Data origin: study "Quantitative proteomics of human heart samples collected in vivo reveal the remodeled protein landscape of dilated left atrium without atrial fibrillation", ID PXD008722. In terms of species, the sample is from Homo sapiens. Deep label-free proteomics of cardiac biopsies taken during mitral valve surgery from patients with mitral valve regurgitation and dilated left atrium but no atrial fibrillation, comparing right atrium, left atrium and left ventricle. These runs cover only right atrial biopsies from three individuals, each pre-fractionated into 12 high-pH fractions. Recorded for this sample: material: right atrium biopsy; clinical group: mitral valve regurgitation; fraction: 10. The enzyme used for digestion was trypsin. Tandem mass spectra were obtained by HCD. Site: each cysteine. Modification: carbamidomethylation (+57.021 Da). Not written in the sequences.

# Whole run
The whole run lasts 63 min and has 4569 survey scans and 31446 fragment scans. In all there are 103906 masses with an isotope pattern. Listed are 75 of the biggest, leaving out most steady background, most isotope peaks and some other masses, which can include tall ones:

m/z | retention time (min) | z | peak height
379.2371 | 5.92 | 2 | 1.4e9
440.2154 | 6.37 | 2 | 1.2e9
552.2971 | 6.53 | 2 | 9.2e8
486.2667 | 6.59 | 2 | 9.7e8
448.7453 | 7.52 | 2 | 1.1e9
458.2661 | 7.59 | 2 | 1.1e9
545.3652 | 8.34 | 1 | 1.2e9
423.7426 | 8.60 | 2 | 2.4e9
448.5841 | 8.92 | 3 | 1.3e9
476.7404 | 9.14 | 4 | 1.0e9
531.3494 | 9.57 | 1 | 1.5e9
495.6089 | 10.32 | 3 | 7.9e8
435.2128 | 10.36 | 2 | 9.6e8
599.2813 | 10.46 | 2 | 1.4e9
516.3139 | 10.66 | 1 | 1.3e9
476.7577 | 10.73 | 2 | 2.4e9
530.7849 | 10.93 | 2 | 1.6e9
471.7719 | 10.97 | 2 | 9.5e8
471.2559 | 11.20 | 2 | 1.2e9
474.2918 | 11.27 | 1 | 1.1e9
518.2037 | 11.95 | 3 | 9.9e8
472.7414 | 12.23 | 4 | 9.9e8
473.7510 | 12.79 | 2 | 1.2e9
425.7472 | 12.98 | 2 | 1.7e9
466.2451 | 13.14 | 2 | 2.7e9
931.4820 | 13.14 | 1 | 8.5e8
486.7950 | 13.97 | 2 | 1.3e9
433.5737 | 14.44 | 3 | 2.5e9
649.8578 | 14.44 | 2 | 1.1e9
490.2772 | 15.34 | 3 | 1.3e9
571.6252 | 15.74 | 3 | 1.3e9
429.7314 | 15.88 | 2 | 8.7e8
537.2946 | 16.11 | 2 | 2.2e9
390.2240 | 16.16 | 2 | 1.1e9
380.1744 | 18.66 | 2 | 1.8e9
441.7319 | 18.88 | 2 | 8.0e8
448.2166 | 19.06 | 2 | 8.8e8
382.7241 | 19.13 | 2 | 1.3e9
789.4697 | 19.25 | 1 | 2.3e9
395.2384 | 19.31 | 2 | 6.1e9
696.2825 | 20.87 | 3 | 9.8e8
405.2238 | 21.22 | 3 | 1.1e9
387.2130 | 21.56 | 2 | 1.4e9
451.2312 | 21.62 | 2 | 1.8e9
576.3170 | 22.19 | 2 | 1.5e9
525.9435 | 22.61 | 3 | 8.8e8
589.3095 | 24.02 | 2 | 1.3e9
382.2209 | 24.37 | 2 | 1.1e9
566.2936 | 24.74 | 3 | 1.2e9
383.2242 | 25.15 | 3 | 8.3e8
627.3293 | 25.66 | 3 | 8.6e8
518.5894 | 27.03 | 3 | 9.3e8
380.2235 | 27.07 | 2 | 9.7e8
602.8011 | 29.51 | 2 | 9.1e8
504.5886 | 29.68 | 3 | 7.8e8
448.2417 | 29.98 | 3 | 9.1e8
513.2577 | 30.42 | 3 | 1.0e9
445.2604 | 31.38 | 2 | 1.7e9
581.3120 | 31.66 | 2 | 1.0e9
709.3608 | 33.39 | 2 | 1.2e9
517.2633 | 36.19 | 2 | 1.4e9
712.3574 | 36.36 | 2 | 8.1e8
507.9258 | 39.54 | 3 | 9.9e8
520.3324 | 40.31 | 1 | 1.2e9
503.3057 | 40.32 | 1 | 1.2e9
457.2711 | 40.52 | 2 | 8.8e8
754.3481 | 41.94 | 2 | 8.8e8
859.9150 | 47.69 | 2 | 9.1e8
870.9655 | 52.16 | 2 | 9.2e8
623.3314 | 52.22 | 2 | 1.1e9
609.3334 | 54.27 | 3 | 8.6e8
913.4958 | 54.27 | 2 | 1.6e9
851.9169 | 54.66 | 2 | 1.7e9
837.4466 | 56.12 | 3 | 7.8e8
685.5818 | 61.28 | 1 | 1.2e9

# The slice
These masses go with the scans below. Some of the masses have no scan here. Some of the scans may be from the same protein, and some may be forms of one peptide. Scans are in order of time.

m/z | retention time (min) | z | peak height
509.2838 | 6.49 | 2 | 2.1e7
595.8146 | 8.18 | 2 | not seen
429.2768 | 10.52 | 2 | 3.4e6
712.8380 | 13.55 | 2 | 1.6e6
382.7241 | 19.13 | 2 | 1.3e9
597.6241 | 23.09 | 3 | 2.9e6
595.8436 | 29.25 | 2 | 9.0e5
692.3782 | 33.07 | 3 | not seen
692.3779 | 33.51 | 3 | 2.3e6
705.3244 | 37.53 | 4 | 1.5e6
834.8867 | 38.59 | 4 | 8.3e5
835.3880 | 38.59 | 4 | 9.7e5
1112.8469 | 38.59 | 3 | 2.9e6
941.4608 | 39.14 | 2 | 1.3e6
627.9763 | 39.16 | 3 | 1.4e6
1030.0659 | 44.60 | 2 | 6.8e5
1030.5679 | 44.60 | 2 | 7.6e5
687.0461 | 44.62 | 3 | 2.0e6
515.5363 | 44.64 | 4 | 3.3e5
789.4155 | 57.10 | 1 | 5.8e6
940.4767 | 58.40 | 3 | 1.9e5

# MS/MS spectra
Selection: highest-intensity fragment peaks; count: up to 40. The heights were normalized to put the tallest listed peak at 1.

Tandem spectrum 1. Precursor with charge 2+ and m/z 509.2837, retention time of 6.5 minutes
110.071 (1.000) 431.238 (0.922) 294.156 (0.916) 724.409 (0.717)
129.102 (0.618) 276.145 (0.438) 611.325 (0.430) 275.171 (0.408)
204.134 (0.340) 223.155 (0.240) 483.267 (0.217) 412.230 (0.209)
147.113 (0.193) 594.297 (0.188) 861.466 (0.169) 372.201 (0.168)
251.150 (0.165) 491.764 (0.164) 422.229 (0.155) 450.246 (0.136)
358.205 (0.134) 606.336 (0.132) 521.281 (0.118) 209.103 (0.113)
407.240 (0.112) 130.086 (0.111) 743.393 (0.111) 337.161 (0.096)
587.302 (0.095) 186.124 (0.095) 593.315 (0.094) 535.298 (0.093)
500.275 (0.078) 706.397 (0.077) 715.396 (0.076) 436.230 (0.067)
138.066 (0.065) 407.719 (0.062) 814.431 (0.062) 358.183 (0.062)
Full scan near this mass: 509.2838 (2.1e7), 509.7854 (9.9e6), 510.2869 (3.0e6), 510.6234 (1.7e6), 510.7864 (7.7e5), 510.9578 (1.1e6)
Candidate: GVHIQAHAGK
Estimated confidence: near certain
Fragment assignments:
110.071 (1.000)[Imm-H] 431.238 (0.922)[y8^2] 294.156 (0.916)[b3] 724.409 (0.717)[y7]
129.102 (0.618)[a2] 276.145 (0.438)[b3-H2O] 611.325 (0.430)[y6] 275.171 (0.408)[y3]
204.134 (0.340)[y2] 223.155 (0.240)[internal-HI-CO] 483.267 (0.217)[y5] 412.230 (0.209)[y4]
147.113 (0.193)[y1] 594.297 (0.188)[y6-NH3] 861.466 (0.169)[y8] 372.201 (0.168)[b7^2]
251.150 (0.165)[internal-HI] 491.764 (0.164)[?] 422.229 (0.155)[?] 450.246 (0.136)[internal-HIQA]
358.205 (0.134)[?] 606.336 (0.132)[b6] 521.281 (0.118)[?] 209.103 (0.113)[internal-AH]
407.240 (0.112)[b4] 130.086 (0.111)[y1-NH3] 743.393 (0.111)[b7] 337.161 (0.096)[internal-QAH]
587.302 (0.095)[?] 186.124 (0.095)[y2-H2O] 593.315 (0.094)[?] 535.298 (0.093)[b5]
500.275 (0.078)[precursor-H2O^2] 706.397 (0.077)[?] 715.396 (0.076)[a7] 436.230 (0.067)[b9^2]
138.066 (0.065)[?] 407.719 (0.062)[b8^2] 814.431 (0.062)[b8] 358.183 (0.062)[?]

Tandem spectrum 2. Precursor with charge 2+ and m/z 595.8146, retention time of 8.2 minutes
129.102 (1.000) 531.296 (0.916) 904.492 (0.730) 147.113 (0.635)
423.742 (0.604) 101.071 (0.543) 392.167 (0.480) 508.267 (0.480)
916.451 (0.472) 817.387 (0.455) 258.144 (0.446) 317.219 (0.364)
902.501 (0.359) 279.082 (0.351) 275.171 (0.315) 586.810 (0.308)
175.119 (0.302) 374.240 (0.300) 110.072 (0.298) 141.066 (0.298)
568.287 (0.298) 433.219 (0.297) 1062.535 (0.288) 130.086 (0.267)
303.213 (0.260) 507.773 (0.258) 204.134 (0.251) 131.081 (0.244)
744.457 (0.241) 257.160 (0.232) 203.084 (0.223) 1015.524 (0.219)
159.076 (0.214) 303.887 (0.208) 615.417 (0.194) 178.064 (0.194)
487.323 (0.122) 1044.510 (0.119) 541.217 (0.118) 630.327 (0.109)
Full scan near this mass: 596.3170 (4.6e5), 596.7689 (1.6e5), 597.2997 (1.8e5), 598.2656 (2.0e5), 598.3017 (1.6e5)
Candidate: GTQCEKIVQK
Estimated confidence: near certain
Fragment assignments:
129.102 (1.000)[y1-H2O] 531.296 (0.916)[?] 904.492 (0.730)[y7] 147.113 (0.635)[y1]
423.742 (0.604)[?] 101.071 (0.543)[Imm-Q] 392.167 (0.480)[?] 508.267 (0.480)[y8-NH3^2]
916.451 (0.472)[b8] 817.387 (0.455)[b7] 258.144 (0.446)[y2-NH3] 317.219 (0.364)[?]
902.501 (0.359)[?] 279.082 (0.351)[?] 275.171 (0.315)[y2] 586.810 (0.308)[precursor-H2O^2]
175.119 (0.302)[?] 374.240 (0.300)[y3] 110.072 (0.298)[?] 141.066 (0.298)[b2-H2O]
568.287 (0.298)[?] 433.219 (0.297)[?] 1062.535 (0.288)[?] 130.086 (0.267)[y1-NH3]
303.213 (0.260)[?] 507.773 (0.258)[y8-H2O^2] 204.134 (0.251)[?] 131.081 (0.244)[a2]
744.457 (0.241)[y6] 257.160 (0.232)[y2-H2O] 203.084 (0.223)[?] 1015.524 (0.219)[y8-NH3]
159.076 (0.214)[b2] 303.887 (0.208)[?] 615.417 (0.194)[y5] 178.064 (0.194)[?]
487.323 (0.122)[y4] 1044.510 (0.119)[b9] 541.217 (0.118)[?] 630.327 (0.109)[?]

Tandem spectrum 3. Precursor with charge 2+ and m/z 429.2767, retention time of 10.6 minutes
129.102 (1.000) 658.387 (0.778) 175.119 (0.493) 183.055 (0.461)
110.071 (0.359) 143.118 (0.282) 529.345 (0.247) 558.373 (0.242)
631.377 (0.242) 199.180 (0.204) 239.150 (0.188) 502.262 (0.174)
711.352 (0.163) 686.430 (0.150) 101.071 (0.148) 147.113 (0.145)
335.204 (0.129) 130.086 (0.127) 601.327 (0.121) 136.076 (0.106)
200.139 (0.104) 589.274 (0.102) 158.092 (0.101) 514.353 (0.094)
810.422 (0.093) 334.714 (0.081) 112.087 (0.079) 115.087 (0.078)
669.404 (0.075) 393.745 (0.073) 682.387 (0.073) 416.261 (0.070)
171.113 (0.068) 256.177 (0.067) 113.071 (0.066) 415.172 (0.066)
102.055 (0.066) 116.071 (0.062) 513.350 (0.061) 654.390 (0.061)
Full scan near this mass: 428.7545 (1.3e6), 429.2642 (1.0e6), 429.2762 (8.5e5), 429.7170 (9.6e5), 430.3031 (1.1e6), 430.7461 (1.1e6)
Candidate: LIAEVKGK
Estimated confidence: toss-up
Other contenders: LIAKVEGK [long shot]; GIQGVVRK via the M+1 peak [long shot]
Fragment assignments under the best match:
129.102 (1.000)[y1-H2O] 658.387 (0.778)[?] 175.119 (0.493)[?] 183.055 (0.461)[?]
110.071 (0.359)[?] 143.118 (0.282)[?] 529.345 (0.247)[?] 558.373 (0.242)[?]
631.377 (0.242)[y6] 199.180 (0.204)[a2] 239.150 (0.188)[?] 502.262 (0.174)[?]
711.352 (0.163)[?] 686.430 (0.150)[?] 101.071 (0.148)[?] 147.113 (0.145)[y1]
335.204 (0.129)[?] 130.086 (0.127)[y1-NH3] 601.327 (0.121)[?] 136.076 (0.106)[?]
200.139 (0.104)[?] 589.274 (0.102)[?] 158.092 (0.101)[?] 514.353 (0.094)[?]
810.422 (0.093)[?] 334.714 (0.081)[?] 112.087 (0.079)[?] 115.087 (0.078)[?]
669.404 (0.075)[?] 393.745 (0.073)[?] 682.387 (0.073)[?] 416.261 (0.070)[?]
171.113 (0.068)[?] 256.177 (0.067)[?] 113.071 (0.066)[?] 415.172 (0.066)[?]
102.055 (0.066)[Imm-E] 116.071 (0.062)[?] 513.350 (0.061)[?] 654.390 (0.061)[?]

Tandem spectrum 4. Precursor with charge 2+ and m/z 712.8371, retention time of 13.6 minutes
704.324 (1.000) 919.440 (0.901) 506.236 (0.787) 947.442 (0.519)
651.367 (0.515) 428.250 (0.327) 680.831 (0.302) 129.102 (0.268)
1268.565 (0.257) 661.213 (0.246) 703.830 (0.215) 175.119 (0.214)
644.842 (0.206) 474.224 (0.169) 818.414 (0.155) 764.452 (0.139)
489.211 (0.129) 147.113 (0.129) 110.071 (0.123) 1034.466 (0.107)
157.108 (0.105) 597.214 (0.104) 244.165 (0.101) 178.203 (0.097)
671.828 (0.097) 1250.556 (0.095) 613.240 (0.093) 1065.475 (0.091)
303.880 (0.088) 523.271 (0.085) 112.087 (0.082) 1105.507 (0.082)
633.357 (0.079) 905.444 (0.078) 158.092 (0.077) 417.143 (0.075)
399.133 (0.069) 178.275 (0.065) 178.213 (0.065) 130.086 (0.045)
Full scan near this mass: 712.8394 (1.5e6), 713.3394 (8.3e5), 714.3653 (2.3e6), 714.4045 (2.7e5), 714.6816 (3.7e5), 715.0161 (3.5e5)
Candidate: RYADAQLSCQGR
Estimated confidence: near certain
Fragment assignments:
704.324 (1.000)[precursor-NH3^2] 919.440 (0.901)[y8] 506.236 (0.787)[b4] 947.442 (0.519)[?]
651.367 (0.515)[?] 428.250 (0.327)[?] 680.831 (0.302)[?] 129.102 (0.268)[?]
1268.565 (0.257)[y11] 661.213 (0.246)[?] 703.830 (0.215)[precursor-H2O^2] 175.119 (0.214)[y1]
644.842 (0.206)[?] 474.224 (0.169)[?] 818.414 (0.155)[b7] 764.452 (0.139)[?]
489.211 (0.129)[b4-NH3] 147.113 (0.129)[?] 110.071 (0.123)[?] 1034.466 (0.107)[y9]
157.108 (0.105)[y1-H2O] 597.214 (0.104)[?] 244.165 (0.101)[?] 178.203 (0.097)[?]
671.828 (0.097)[?] 1250.556 (0.095)[b11] 613.240 (0.093)[?] 1065.475 (0.091)[b9]
303.880 (0.088)[?] 523.271 (0.085)[?] 112.087 (0.082)[Imm-R-NH3] 1105.507 (0.082)[y10]
633.357 (0.079)[?] 905.444 (0.078)[b8] 158.092 (0.077)[y1-NH3] 417.143 (0.075)[?]
399.133 (0.069)[?] 178.275 (0.065)[?] 178.213 (0.065)[?] 130.086 (0.045)[?]

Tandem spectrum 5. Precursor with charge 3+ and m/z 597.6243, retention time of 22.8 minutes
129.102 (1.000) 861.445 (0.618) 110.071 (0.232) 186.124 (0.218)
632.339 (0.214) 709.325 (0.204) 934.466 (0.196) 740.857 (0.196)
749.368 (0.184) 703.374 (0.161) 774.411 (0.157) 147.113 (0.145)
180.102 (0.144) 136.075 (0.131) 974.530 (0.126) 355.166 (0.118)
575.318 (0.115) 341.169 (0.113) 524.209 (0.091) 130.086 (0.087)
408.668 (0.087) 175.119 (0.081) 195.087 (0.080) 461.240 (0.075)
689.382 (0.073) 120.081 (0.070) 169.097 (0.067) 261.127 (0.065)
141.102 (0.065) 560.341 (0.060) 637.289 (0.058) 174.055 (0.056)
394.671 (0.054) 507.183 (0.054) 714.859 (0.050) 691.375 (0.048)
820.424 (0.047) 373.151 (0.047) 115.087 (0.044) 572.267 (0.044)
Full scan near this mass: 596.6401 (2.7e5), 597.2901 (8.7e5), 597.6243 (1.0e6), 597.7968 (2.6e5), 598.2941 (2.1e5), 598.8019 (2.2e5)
Candidate: no peptide assigned

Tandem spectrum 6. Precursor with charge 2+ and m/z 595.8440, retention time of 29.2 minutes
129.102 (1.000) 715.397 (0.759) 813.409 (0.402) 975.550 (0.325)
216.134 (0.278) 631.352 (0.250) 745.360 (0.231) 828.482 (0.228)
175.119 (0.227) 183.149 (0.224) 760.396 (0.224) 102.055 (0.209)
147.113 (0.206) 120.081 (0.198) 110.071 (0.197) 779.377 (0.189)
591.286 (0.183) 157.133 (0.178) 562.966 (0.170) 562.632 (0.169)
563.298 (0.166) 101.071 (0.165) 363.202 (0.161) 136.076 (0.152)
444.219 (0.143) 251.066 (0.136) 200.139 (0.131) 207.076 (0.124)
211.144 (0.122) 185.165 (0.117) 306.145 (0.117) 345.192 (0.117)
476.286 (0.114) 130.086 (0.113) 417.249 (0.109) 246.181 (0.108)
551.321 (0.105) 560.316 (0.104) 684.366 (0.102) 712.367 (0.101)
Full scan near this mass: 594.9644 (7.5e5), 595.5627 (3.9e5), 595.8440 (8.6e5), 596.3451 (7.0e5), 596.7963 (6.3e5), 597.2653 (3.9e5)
Candidate: SKFLPTLEQK
Estimated confidence: very likely
Fragment assignments:
129.102 (1.000)[y1-H2O] 715.397 (0.759)[y6] 813.409 (0.402)[?] 975.550 (0.325)[y8]
216.134 (0.278)[b2] 631.352 (0.250)[?] 745.360 (0.231)[?] 828.482 (0.228)[y7]
175.119 (0.227)[?] 183.149 (0.224)[?] 760.396 (0.224)[?] 102.055 (0.209)[Imm-E]
147.113 (0.206)[y1] 120.081 (0.198)[Imm-F] 110.071 (0.197)[?] 779.377 (0.189)[?]
591.286 (0.183)[?] 157.133 (0.178)[?] 562.966 (0.170)[?] 562.632 (0.169)[?]
563.298 (0.166)[?] 101.071 (0.165)[Imm-Q] 363.202 (0.161)[b3] 136.076 (0.152)[?]
444.219 (0.143)[?] 251.066 (0.136)[?] 200.139 (0.131)[?] 207.076 (0.124)[?]
211.144 (0.122)[?] 185.165 (0.117)[?] 306.145 (0.117)[?] 345.192 (0.117)[b3-H2O]
476.286 (0.114)[b4] 130.086 (0.113)[y1-NH3] 417.249 (0.109)[?] 246.181 (0.108)[?]
551.321 (0.105)[?] 560.316 (0.104)[?] 684.366 (0.102)[?] 712.367 (0.101)[?]

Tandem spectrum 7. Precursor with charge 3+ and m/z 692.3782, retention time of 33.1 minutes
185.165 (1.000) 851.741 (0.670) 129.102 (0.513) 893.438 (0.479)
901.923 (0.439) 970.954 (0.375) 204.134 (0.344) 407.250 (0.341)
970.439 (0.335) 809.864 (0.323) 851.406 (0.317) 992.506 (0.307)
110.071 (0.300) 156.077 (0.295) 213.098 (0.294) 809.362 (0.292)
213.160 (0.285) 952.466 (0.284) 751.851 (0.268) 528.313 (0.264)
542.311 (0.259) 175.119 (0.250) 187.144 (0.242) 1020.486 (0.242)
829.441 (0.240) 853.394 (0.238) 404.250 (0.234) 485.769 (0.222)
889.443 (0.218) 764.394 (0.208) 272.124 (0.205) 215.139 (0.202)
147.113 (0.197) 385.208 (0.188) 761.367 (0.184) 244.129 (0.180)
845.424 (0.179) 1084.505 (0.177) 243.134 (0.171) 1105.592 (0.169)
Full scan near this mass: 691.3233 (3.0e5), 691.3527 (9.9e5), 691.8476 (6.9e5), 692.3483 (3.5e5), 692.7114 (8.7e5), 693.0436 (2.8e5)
Candidate: TLRKDQVELVENM[Oxidation]VTVGK
Estimated confidence: very likely
Fragment assignments:
185.165 (1.000)[?] 851.741 (0.670)[?] 129.102 (0.513)[y1-H2O] 893.438 (0.479)[y8]
901.923 (0.439)[?] 970.954 (0.375)[?] 204.134 (0.344)[y2] 407.250 (0.341)[?]
970.439 (0.335)[?] 809.864 (0.323)[?] 851.406 (0.317)[?] 992.506 (0.307)[y9]
110.071 (0.300)[?] 156.077 (0.295)[?] 213.098 (0.294)[?] 809.362 (0.292)[?]
213.160 (0.285)[?] 952.466 (0.284)[?] 751.851 (0.268)[?] 528.313 (0.264)[?]
542.311 (0.259)[b9^2] 175.119 (0.250)[?] 187.144 (0.242)[a2] 1020.486 (0.242)[?]
829.441 (0.240)[y8-CH4SO] 853.394 (0.238)[?] 404.250 (0.234)[y4] 485.769 (0.222)[b8^2]
889.443 (0.218)[?] 764.394 (0.208)[y7] 272.124 (0.205)[?] 215.139 (0.202)[b2]
147.113 (0.197)[y1] 385.208 (0.188)[?] 761.367 (0.184)[?] 244.129 (0.180)[?]
845.424 (0.179)[?] 1084.505 (0.177)[?] 243.134 (0.171)[?] 1105.592 (0.169)[y10]

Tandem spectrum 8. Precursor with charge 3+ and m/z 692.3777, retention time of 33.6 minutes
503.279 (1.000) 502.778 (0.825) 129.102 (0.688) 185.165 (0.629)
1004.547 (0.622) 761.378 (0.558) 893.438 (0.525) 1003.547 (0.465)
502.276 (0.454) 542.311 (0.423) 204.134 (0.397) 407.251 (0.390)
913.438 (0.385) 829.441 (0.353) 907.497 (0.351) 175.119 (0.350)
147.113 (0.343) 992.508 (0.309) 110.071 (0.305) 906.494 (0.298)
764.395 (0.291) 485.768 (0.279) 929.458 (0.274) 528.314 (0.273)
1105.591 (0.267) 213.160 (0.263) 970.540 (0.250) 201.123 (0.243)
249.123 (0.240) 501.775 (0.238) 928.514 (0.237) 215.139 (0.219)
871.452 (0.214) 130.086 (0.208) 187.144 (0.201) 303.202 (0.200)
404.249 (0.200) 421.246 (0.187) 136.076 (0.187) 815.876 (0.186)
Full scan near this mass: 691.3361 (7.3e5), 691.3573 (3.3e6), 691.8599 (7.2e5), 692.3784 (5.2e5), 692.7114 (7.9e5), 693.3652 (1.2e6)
Same precursor as scan 7. The peaks in common include scan 7's b9^2, y1, y2, y4, y7, y8, y9 and y10.
Candidate: TLRKDQVELVENM[Oxidation]VTVGK
Estimated confidence: near certain
Fragment assignments:
503.279 (1.000)[?] 502.778 (0.825)[?] 129.102 (0.688)[y1-H2O] 185.165 (0.629)[?]
1004.547 (0.622)[?] 761.378 (0.558)[?] 893.438 (0.525)[y8] 1003.547 (0.465)[?]
502.276 (0.454)[?] 542.311 (0.423)[b9^2] 204.134 (0.397)[y2] 407.251 (0.390)[?]
913.438 (0.385)[?] 829.441 (0.353)[y8-CH4SO] 907.497 (0.351)[?] 175.119 (0.350)[?]
147.113 (0.343)[y1] 992.508 (0.309)[y9] 110.071 (0.305)[?] 906.494 (0.298)[?]
764.395 (0.291)[y7] 485.768 (0.279)[b8^2] 929.458 (0.274)[?] 528.314 (0.273)[?]
1105.591 (0.267)[y10] 213.160 (0.263)[?] 970.540 (0.250)[?] 201.123 (0.243)[?]
249.123 (0.240)[?] 501.775 (0.238)[?] 928.514 (0.237)[y9-CH4SO] 215.139 (0.219)[b2]
871.452 (0.214)[?] 130.086 (0.208)[y1-NH3] 187.144 (0.201)[a2] 303.202 (0.200)[y3]
404.249 (0.200)[y4] 421.246 (0.187)[b7^2] 136.076 (0.187)[?] 815.876 (0.186)[?]

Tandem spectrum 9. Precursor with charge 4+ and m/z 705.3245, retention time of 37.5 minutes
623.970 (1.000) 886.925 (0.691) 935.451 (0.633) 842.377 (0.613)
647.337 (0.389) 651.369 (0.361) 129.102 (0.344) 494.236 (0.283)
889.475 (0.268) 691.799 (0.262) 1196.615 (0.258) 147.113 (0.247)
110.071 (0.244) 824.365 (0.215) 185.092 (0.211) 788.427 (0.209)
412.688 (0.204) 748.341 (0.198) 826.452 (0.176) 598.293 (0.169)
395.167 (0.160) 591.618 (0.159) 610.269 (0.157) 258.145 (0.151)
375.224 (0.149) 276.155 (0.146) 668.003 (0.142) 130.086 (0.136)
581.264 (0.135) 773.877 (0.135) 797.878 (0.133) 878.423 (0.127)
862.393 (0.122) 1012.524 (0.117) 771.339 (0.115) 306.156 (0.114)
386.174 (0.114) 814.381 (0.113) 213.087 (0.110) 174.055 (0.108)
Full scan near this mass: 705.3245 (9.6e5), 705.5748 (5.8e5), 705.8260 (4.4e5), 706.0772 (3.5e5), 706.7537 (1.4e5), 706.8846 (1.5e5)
Candidate: no confident match

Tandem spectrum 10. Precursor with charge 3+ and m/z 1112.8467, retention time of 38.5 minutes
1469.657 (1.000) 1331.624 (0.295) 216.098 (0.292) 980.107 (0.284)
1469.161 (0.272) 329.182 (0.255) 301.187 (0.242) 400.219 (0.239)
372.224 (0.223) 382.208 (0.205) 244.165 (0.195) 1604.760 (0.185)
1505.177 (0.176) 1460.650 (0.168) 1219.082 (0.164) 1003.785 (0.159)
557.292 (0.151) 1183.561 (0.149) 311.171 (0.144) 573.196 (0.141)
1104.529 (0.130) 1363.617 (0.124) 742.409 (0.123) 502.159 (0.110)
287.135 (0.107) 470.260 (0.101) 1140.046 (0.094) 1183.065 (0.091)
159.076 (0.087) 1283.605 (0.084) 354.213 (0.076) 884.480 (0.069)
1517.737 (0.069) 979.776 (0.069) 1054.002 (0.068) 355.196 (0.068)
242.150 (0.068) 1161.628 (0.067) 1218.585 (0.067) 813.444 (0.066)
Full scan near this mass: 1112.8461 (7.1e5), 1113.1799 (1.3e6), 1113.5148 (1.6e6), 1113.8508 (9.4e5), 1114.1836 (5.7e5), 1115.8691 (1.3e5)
Candidate: SAGLAPDCEASATAETTVSSVGTCEAAGKSPEPK
Estimated confidence: very likely
Fragment assignments:
1469.657 (1.000)[?] 1331.624 (0.295)[y13] 216.098 (0.292)[b3] 980.107 (0.284)[?]
1469.161 (0.272)[y29^2] 329.182 (0.255)[b4] 301.187 (0.242)[a4] 400.219 (0.239)[b5]
372.224 (0.223)[a5] 382.208 (0.205)[b5-H2O] 244.165 (0.195)[y2] 1604.760 (0.185)[y16]
1505.177 (0.176)[?] 1460.650 (0.168)[y29-NH3^2] 1219.082 (0.164)[y25^2 M+1] 1003.785 (0.159)[?]
557.292 (0.151)[y5] 1183.561 (0.149)[y24^2 M+1] 311.171 (0.144)[b4-H2O] 573.196 (0.141)[internal-PDCEA]
1104.529 (0.130)[?] 1363.617 (0.124)[?] 742.409 (0.123)[y7] 502.159 (0.110)[internal-PDCE]
287.135 (0.107)[?] 470.260 (0.101)[y4] 1140.046 (0.094)[?] 1183.065 (0.091)[y24^2]
159.076 (0.087)[b2] 1283.605 (0.084)[?] 354.213 (0.076)[?] 884.480 (0.069)[y9]
1517.737 (0.069)[y15] 979.776 (0.069)[?] 1054.002 (0.068)[?] 355.196 (0.068)[y3-H2O]
242.150 (0.068)[internal-AGL] 1161.628 (0.067)[?] 1218.585 (0.067)[y25^2] 813.444 (0.066)[y8]

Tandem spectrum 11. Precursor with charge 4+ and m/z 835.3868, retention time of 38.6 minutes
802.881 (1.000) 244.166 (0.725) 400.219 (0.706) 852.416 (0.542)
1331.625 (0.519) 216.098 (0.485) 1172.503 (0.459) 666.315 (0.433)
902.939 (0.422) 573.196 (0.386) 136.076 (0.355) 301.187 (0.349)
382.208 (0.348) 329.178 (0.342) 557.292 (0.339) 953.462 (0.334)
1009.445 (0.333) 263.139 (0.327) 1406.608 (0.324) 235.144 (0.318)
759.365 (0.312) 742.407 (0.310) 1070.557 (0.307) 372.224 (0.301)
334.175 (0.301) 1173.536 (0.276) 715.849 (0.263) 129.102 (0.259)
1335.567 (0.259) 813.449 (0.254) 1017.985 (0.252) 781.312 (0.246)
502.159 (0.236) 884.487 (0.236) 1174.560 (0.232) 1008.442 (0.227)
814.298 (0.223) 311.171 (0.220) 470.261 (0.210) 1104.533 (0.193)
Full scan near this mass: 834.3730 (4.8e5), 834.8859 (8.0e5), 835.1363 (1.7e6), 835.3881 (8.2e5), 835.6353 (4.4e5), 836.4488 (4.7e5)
Candidate: SAGLAPDCEASATAETTVSSVGTCEAAGKSPEPK via the M+2 peak
Estimated confidence: near certain
Fragment assignments:
802.881 (1.000)[y16^2] 244.166 (0.725)[y2] 400.219 (0.706)[b5] 852.416 (0.542)[y17^2]
1331.625 (0.519)[y13] 216.098 (0.485)[b3] 1172.503 (0.459)[?] 666.315 (0.433)[y13^2]
902.939 (0.422)[y18^2] 573.196 (0.386)[internal-PDCEA] 136.076 (0.355)[?] 301.187 (0.349)[a4]
382.208 (0.348)[b5-H2O] 329.178 (0.342)[b4] 557.292 (0.339)[y5] 953.462 (0.334)[y19^2]
1009.445 (0.333)[?] 263.139 (0.327)[?] 1406.608 (0.324)[?] 235.144 (0.318)[?]
759.365 (0.312)[y15^2] 742.407 (0.310)[y7] 1070.557 (0.307)[?] 372.224 (0.301)[a5]
334.175 (0.301)[?] 1173.536 (0.276)[?] 715.849 (0.263)[y14^2] 129.102 (0.259)[y1-H2O]
1335.567 (0.259)[?] 813.449 (0.254)[y8] 1017.985 (0.252)[y20^2] 781.312 (0.246)[?]
502.159 (0.236)[internal-PDCE] 884.487 (0.236)[y9] 1174.560 (0.232)[?] 1008.442 (0.227)[?]
814.298 (0.223)[?] 311.171 (0.220)[b4-H2O] 470.261 (0.210)[y4] 1104.533 (0.193)[?]

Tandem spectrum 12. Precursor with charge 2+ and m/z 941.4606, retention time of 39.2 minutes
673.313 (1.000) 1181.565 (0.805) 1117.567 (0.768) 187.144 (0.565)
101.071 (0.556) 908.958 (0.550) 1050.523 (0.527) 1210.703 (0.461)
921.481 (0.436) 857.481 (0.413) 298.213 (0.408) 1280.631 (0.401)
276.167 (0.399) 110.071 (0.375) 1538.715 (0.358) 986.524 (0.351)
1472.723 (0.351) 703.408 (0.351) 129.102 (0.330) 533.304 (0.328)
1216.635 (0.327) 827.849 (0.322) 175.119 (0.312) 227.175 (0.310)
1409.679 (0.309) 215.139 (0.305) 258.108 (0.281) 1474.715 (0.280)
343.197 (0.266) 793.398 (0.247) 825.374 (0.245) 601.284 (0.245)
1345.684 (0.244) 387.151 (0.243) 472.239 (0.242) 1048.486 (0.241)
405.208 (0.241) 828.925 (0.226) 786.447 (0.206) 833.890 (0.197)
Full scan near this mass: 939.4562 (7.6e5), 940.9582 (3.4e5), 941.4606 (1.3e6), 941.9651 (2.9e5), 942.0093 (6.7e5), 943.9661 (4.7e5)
Candidate: TLQEEVMEAM[Oxidation]GIKETR via the M+1 peak
Estimated confidence: near certain
Fragment assignments:
673.313 (1.000)[?] 1181.565 (0.805)[y10] 1117.567 (0.768)[y10-CH4SO] 187.144 (0.565)[a2]
101.071 (0.556)[Imm-Q] 908.958 (0.550)[precursor-CH4SO^2] 1050.523 (0.527)[y9] 1210.703 (0.461)[?]
921.481 (0.436)[y8] 857.481 (0.413)[y8-CH4SO] 298.213 (0.408)[?] 1280.631 (0.401)[y11]
276.167 (0.399)[y2] 110.071 (0.375)[?] 1538.715 (0.358)[y13] 986.524 (0.351)[y9-CH4SO]
1472.723 (0.351)[?] 703.408 (0.351)[y6] 129.102 (0.330)[?] 533.304 (0.328)[y4]
1216.635 (0.327)[y11-CH4SO] 827.849 (0.322)[?] 175.119 (0.312)[y1] 227.175 (0.310)[?]
1409.679 (0.309)[y12] 215.139 (0.305)[b2] 258.108 (0.281)[internal-QE] 1474.715 (0.280)[y13-CH4SO]
343.197 (0.266)[b3] 793.398 (0.247)[?] 825.374 (0.245)[y14-NH3^2] 601.284 (0.245)[b5]
1345.684 (0.244)[y12-CH4SO] 387.151 (0.243)[internal-QEE] 472.239 (0.242)[b4] 1048.486 (0.241)[?]
405.208 (0.241)[y3] 828.925 (0.226)[?] 786.447 (0.206)[y7-CH4SO] 833.890 (0.197)[y14^2]

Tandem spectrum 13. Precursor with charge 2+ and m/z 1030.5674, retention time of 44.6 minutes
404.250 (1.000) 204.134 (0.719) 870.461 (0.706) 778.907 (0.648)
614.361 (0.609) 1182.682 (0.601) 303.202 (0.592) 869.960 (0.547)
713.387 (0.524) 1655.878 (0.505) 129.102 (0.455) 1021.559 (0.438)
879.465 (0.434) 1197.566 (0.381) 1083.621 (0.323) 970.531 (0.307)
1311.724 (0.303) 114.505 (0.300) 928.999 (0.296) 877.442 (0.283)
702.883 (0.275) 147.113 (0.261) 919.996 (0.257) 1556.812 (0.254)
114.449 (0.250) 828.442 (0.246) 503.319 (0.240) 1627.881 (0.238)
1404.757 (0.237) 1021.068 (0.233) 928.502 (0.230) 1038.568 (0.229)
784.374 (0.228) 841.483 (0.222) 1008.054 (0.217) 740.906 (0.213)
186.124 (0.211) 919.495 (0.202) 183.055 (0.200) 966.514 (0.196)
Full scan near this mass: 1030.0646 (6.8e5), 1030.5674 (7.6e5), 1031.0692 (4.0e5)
Candidate: TLRKDQVELVENMVTVGK via the M+1 peak
Estimated confidence: near certain
Fragment assignments:
404.250 (1.000)[y4] 204.134 (0.719)[y2] 870.461 (0.706)[b15-H2O^2 M+1] 778.907 (0.648)[b13^2]
614.361 (0.609)[b5] 1182.682 (0.601)[b10] 303.202 (0.592)[y3] 869.960 (0.547)[b15-H2O^2]
713.387 (0.524)[b12^2] 1655.878 (0.505)[b14] 129.102 (0.455)[y1-H2O] 1021.559 (0.438)[precursor-NH3^2]
879.465 (0.434)[?] 1197.566 (0.381)[?] 1083.621 (0.323)[b9] 970.531 (0.307)[b8]
1311.724 (0.303)[b11] 114.505 (0.300)[?] 928.999 (0.296)[b16^2 M+1] 877.442 (0.283)[y8]
702.883 (0.275)[?] 147.113 (0.261)[y1] 919.996 (0.257)[b16-H2O^2 M+1] 1556.812 (0.254)[b13]
114.449 (0.250)[?] 828.442 (0.246)[b14^2] 503.319 (0.240)[y5] 1627.881 (0.238)[a14]
1404.757 (0.237)[?] 1021.068 (0.233)[precursor-H2O^2] 928.502 (0.230)[b16^2] 1038.568 (0.229)[?]
784.374 (0.228)[?] 841.483 (0.222)[b7] 1008.054 (0.217)[?] 740.906 (0.213)[?]
186.124 (0.211)[y2-H2O] 919.495 (0.202)[b16-H2O^2] 183.055 (0.200)[?] 966.514 (0.196)[?]

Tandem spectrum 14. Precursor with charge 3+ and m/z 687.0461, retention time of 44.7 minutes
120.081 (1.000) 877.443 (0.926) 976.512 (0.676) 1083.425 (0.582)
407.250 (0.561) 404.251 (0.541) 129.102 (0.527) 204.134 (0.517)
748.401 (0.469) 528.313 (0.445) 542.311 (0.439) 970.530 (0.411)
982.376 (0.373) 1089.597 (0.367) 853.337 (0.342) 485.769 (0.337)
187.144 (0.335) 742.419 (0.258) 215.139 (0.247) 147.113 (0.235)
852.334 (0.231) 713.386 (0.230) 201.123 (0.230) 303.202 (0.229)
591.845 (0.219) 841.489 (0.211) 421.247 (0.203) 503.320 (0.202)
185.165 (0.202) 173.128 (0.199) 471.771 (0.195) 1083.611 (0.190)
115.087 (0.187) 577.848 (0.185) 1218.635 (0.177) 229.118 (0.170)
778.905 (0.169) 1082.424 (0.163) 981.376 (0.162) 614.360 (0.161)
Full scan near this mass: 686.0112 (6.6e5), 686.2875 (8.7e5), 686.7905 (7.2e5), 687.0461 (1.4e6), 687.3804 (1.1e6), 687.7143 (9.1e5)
Relative to scan 8, the neutral mass is about 15.99 Da lighter. Recurring here: scan 8's b2, b7^2, b8^2, b9^2, y1, y2, y3 and y4. Shifted by that mass: scan 8's y7 to 748.401, y8 to 877.443, y9 to 976.512, y10 to 1089.597.
Candidate: TLRKDQVELVENMVTVGK
Estimated confidence: near certain
Fragment assignments:
120.081 (1.000)[?] 877.443 (0.926)[y8] 976.512 (0.676)[y9] 1083.425 (0.582)[?]
407.250 (0.561)[?] 404.251 (0.541)[y4] 129.102 (0.527)[y1-H2O] 204.134 (0.517)[y2]
748.401 (0.469)[y7] 528.313 (0.445)[?] 542.311 (0.439)[b9^2] 970.530 (0.411)[b8]
982.376 (0.373)[?] 1089.597 (0.367)[y10] 853.337 (0.342)[?] 485.769 (0.337)[b8^2]
187.144 (0.335)[a2] 742.419 (0.258)[b6] 215.139 (0.247)[b2] 147.113 (0.235)[y1]
852.334 (0.231)[?] 713.386 (0.230)[b12^2] 201.123 (0.230)[internal-VT] 303.202 (0.229)[y3]
591.845 (0.219)[b10^2] 841.489 (0.211)[b7] 421.247 (0.203)[b7^2] 503.320 (0.202)[y5]
185.165 (0.202)[?] 173.128 (0.199)[internal-VT-CO] 471.771 (0.195)[?] 1083.611 (0.190)[b9]
115.087 (0.187)[?] 577.848 (0.185)[?] 1218.635 (0.177)[y11] 229.118 (0.170)[internal-VE]
778.905 (0.169)[b13^2] 1082.424 (0.163)[?] 981.376 (0.162)[?] 614.360 (0.161)[b5]

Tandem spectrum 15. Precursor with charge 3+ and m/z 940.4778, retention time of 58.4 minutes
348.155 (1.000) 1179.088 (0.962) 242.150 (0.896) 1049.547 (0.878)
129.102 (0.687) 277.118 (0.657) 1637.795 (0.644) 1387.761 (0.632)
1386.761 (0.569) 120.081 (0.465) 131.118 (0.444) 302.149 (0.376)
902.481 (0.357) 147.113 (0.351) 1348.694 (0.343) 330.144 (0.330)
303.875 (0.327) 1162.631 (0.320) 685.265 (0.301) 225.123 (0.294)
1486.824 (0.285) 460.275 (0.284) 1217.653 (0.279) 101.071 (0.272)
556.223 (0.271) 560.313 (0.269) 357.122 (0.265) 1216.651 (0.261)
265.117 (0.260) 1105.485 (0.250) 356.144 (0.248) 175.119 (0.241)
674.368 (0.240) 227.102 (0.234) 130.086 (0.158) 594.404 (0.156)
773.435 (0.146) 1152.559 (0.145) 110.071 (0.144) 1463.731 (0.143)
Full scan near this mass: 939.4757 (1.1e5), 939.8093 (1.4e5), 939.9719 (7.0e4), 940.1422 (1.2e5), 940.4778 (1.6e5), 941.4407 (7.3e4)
Candidate: EFAIPEEEAEWVGLTLEEAIEKQR via the M+3 peak
Estimated confidence: very likely
Fragment assignments:
348.155 (1.000)[b3] 1179.088 (0.962)[?] 242.150 (0.896)[?] 1049.547 (0.878)[?]
129.102 (0.687)[?] 277.118 (0.657)[b2] 1637.795 (0.644)[?] 1387.761 (0.632)[y12 M+1]
1386.761 (0.569)[y12] 120.081 (0.465)[Imm-F] 131.118 (0.444)[?] 302.149 (0.376)[?]
902.481 (0.357)[?] 147.113 (0.351)[?] 1348.694 (0.343)[?] 330.144 (0.330)[b3-H2O]
303.875 (0.327)[?] 1162.631 (0.320)[?] 685.265 (0.301)[internal-PEEEAE] 225.123 (0.294)[?]
1486.824 (0.285)[?] 460.275 (0.284)[?] 1217.653 (0.279)[y10 M+1] 101.071 (0.272)[Imm-Q]
556.223 (0.271)[internal-PEEEA] 560.313 (0.269)[y4] 357.122 (0.265)[?] 1216.651 (0.261)[y10]
265.117 (0.260)[?] 1105.485 (0.250)[?] 356.144 (0.248)[internal-PEE] 175.119 (0.241)[y1]
674.368 (0.240)[?] 227.102 (0.234)[?] 130.086 (0.158)[?] 594.404 (0.156)[?]
773.435 (0.146)[?] 1152.559 (0.145)[?] 110.071 (0.144)[?] 1463.731 (0.143)[?]

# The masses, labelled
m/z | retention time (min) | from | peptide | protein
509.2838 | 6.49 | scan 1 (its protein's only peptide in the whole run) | GVHIQAHAGK | SGCG (rests on one peptide)
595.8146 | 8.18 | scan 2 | GTQCEKIVQK | AK1
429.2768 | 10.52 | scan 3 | LIAEVKGK (only a guess) | -
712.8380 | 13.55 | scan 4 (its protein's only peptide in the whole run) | RYADAQLSCQGR | COLEC11 (rests on one peptide)
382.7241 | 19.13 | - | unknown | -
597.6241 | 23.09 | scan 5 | unknown | -
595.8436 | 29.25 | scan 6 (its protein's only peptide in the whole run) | SKFLPTLEQK | NGRN (rests on one peptide)
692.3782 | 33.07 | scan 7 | TLRKDQVELVENM[Oxidation]VTVGK | HINT3
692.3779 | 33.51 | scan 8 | TLRKDQVELVENM[Oxidation]VTVGK | HINT3
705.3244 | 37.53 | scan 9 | unknown | -
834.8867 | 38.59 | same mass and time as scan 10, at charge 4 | SAGLAPDCEASATAETTVSSVGTCEAAGKSPEPK | HINT3
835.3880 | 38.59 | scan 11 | SAGLAPDCEASATAETTVSSVGTCEAAGKSPEPK via the M+2 peak | HINT3
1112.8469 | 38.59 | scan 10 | SAGLAPDCEASATAETTVSSVGTCEAAGKSPEPK | HINT3
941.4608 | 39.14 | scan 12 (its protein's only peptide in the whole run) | TLQEEVMEAM[Oxidation]GIKETR via the M+1 peak | MRPL24 (rests on one peptide)
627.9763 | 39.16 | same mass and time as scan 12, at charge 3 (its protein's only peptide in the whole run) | TLQEEVMEAM[Oxidation]GIKETR via the M+1 peak | MRPL24 (rests on one peptide)
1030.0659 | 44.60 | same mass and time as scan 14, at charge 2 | TLRKDQVELVENMVTVGK | HINT3
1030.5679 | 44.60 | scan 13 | TLRKDQVELVENMVTVGK via the M+1 peak | HINT3
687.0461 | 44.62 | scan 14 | TLRKDQVELVENMVTVGK | HINT3
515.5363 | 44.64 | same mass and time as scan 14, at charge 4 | TLRKDQVELVENMVTVGK | HINT3
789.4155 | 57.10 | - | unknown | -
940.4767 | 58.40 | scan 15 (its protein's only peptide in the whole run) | EFAIPEEEAEWVGLTLEEAIEKQR via the M+3 peak | MRPL28 (rests on one peptide)

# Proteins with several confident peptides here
- Scans 7, 8, 10, 11, 13 and 14: 2 peptides of Adenosine 5'-monophosphoramidase HINT3 (HINT3, Q9NQE9). These scans cover residues 9-42 and 98-115 of its 182 residues.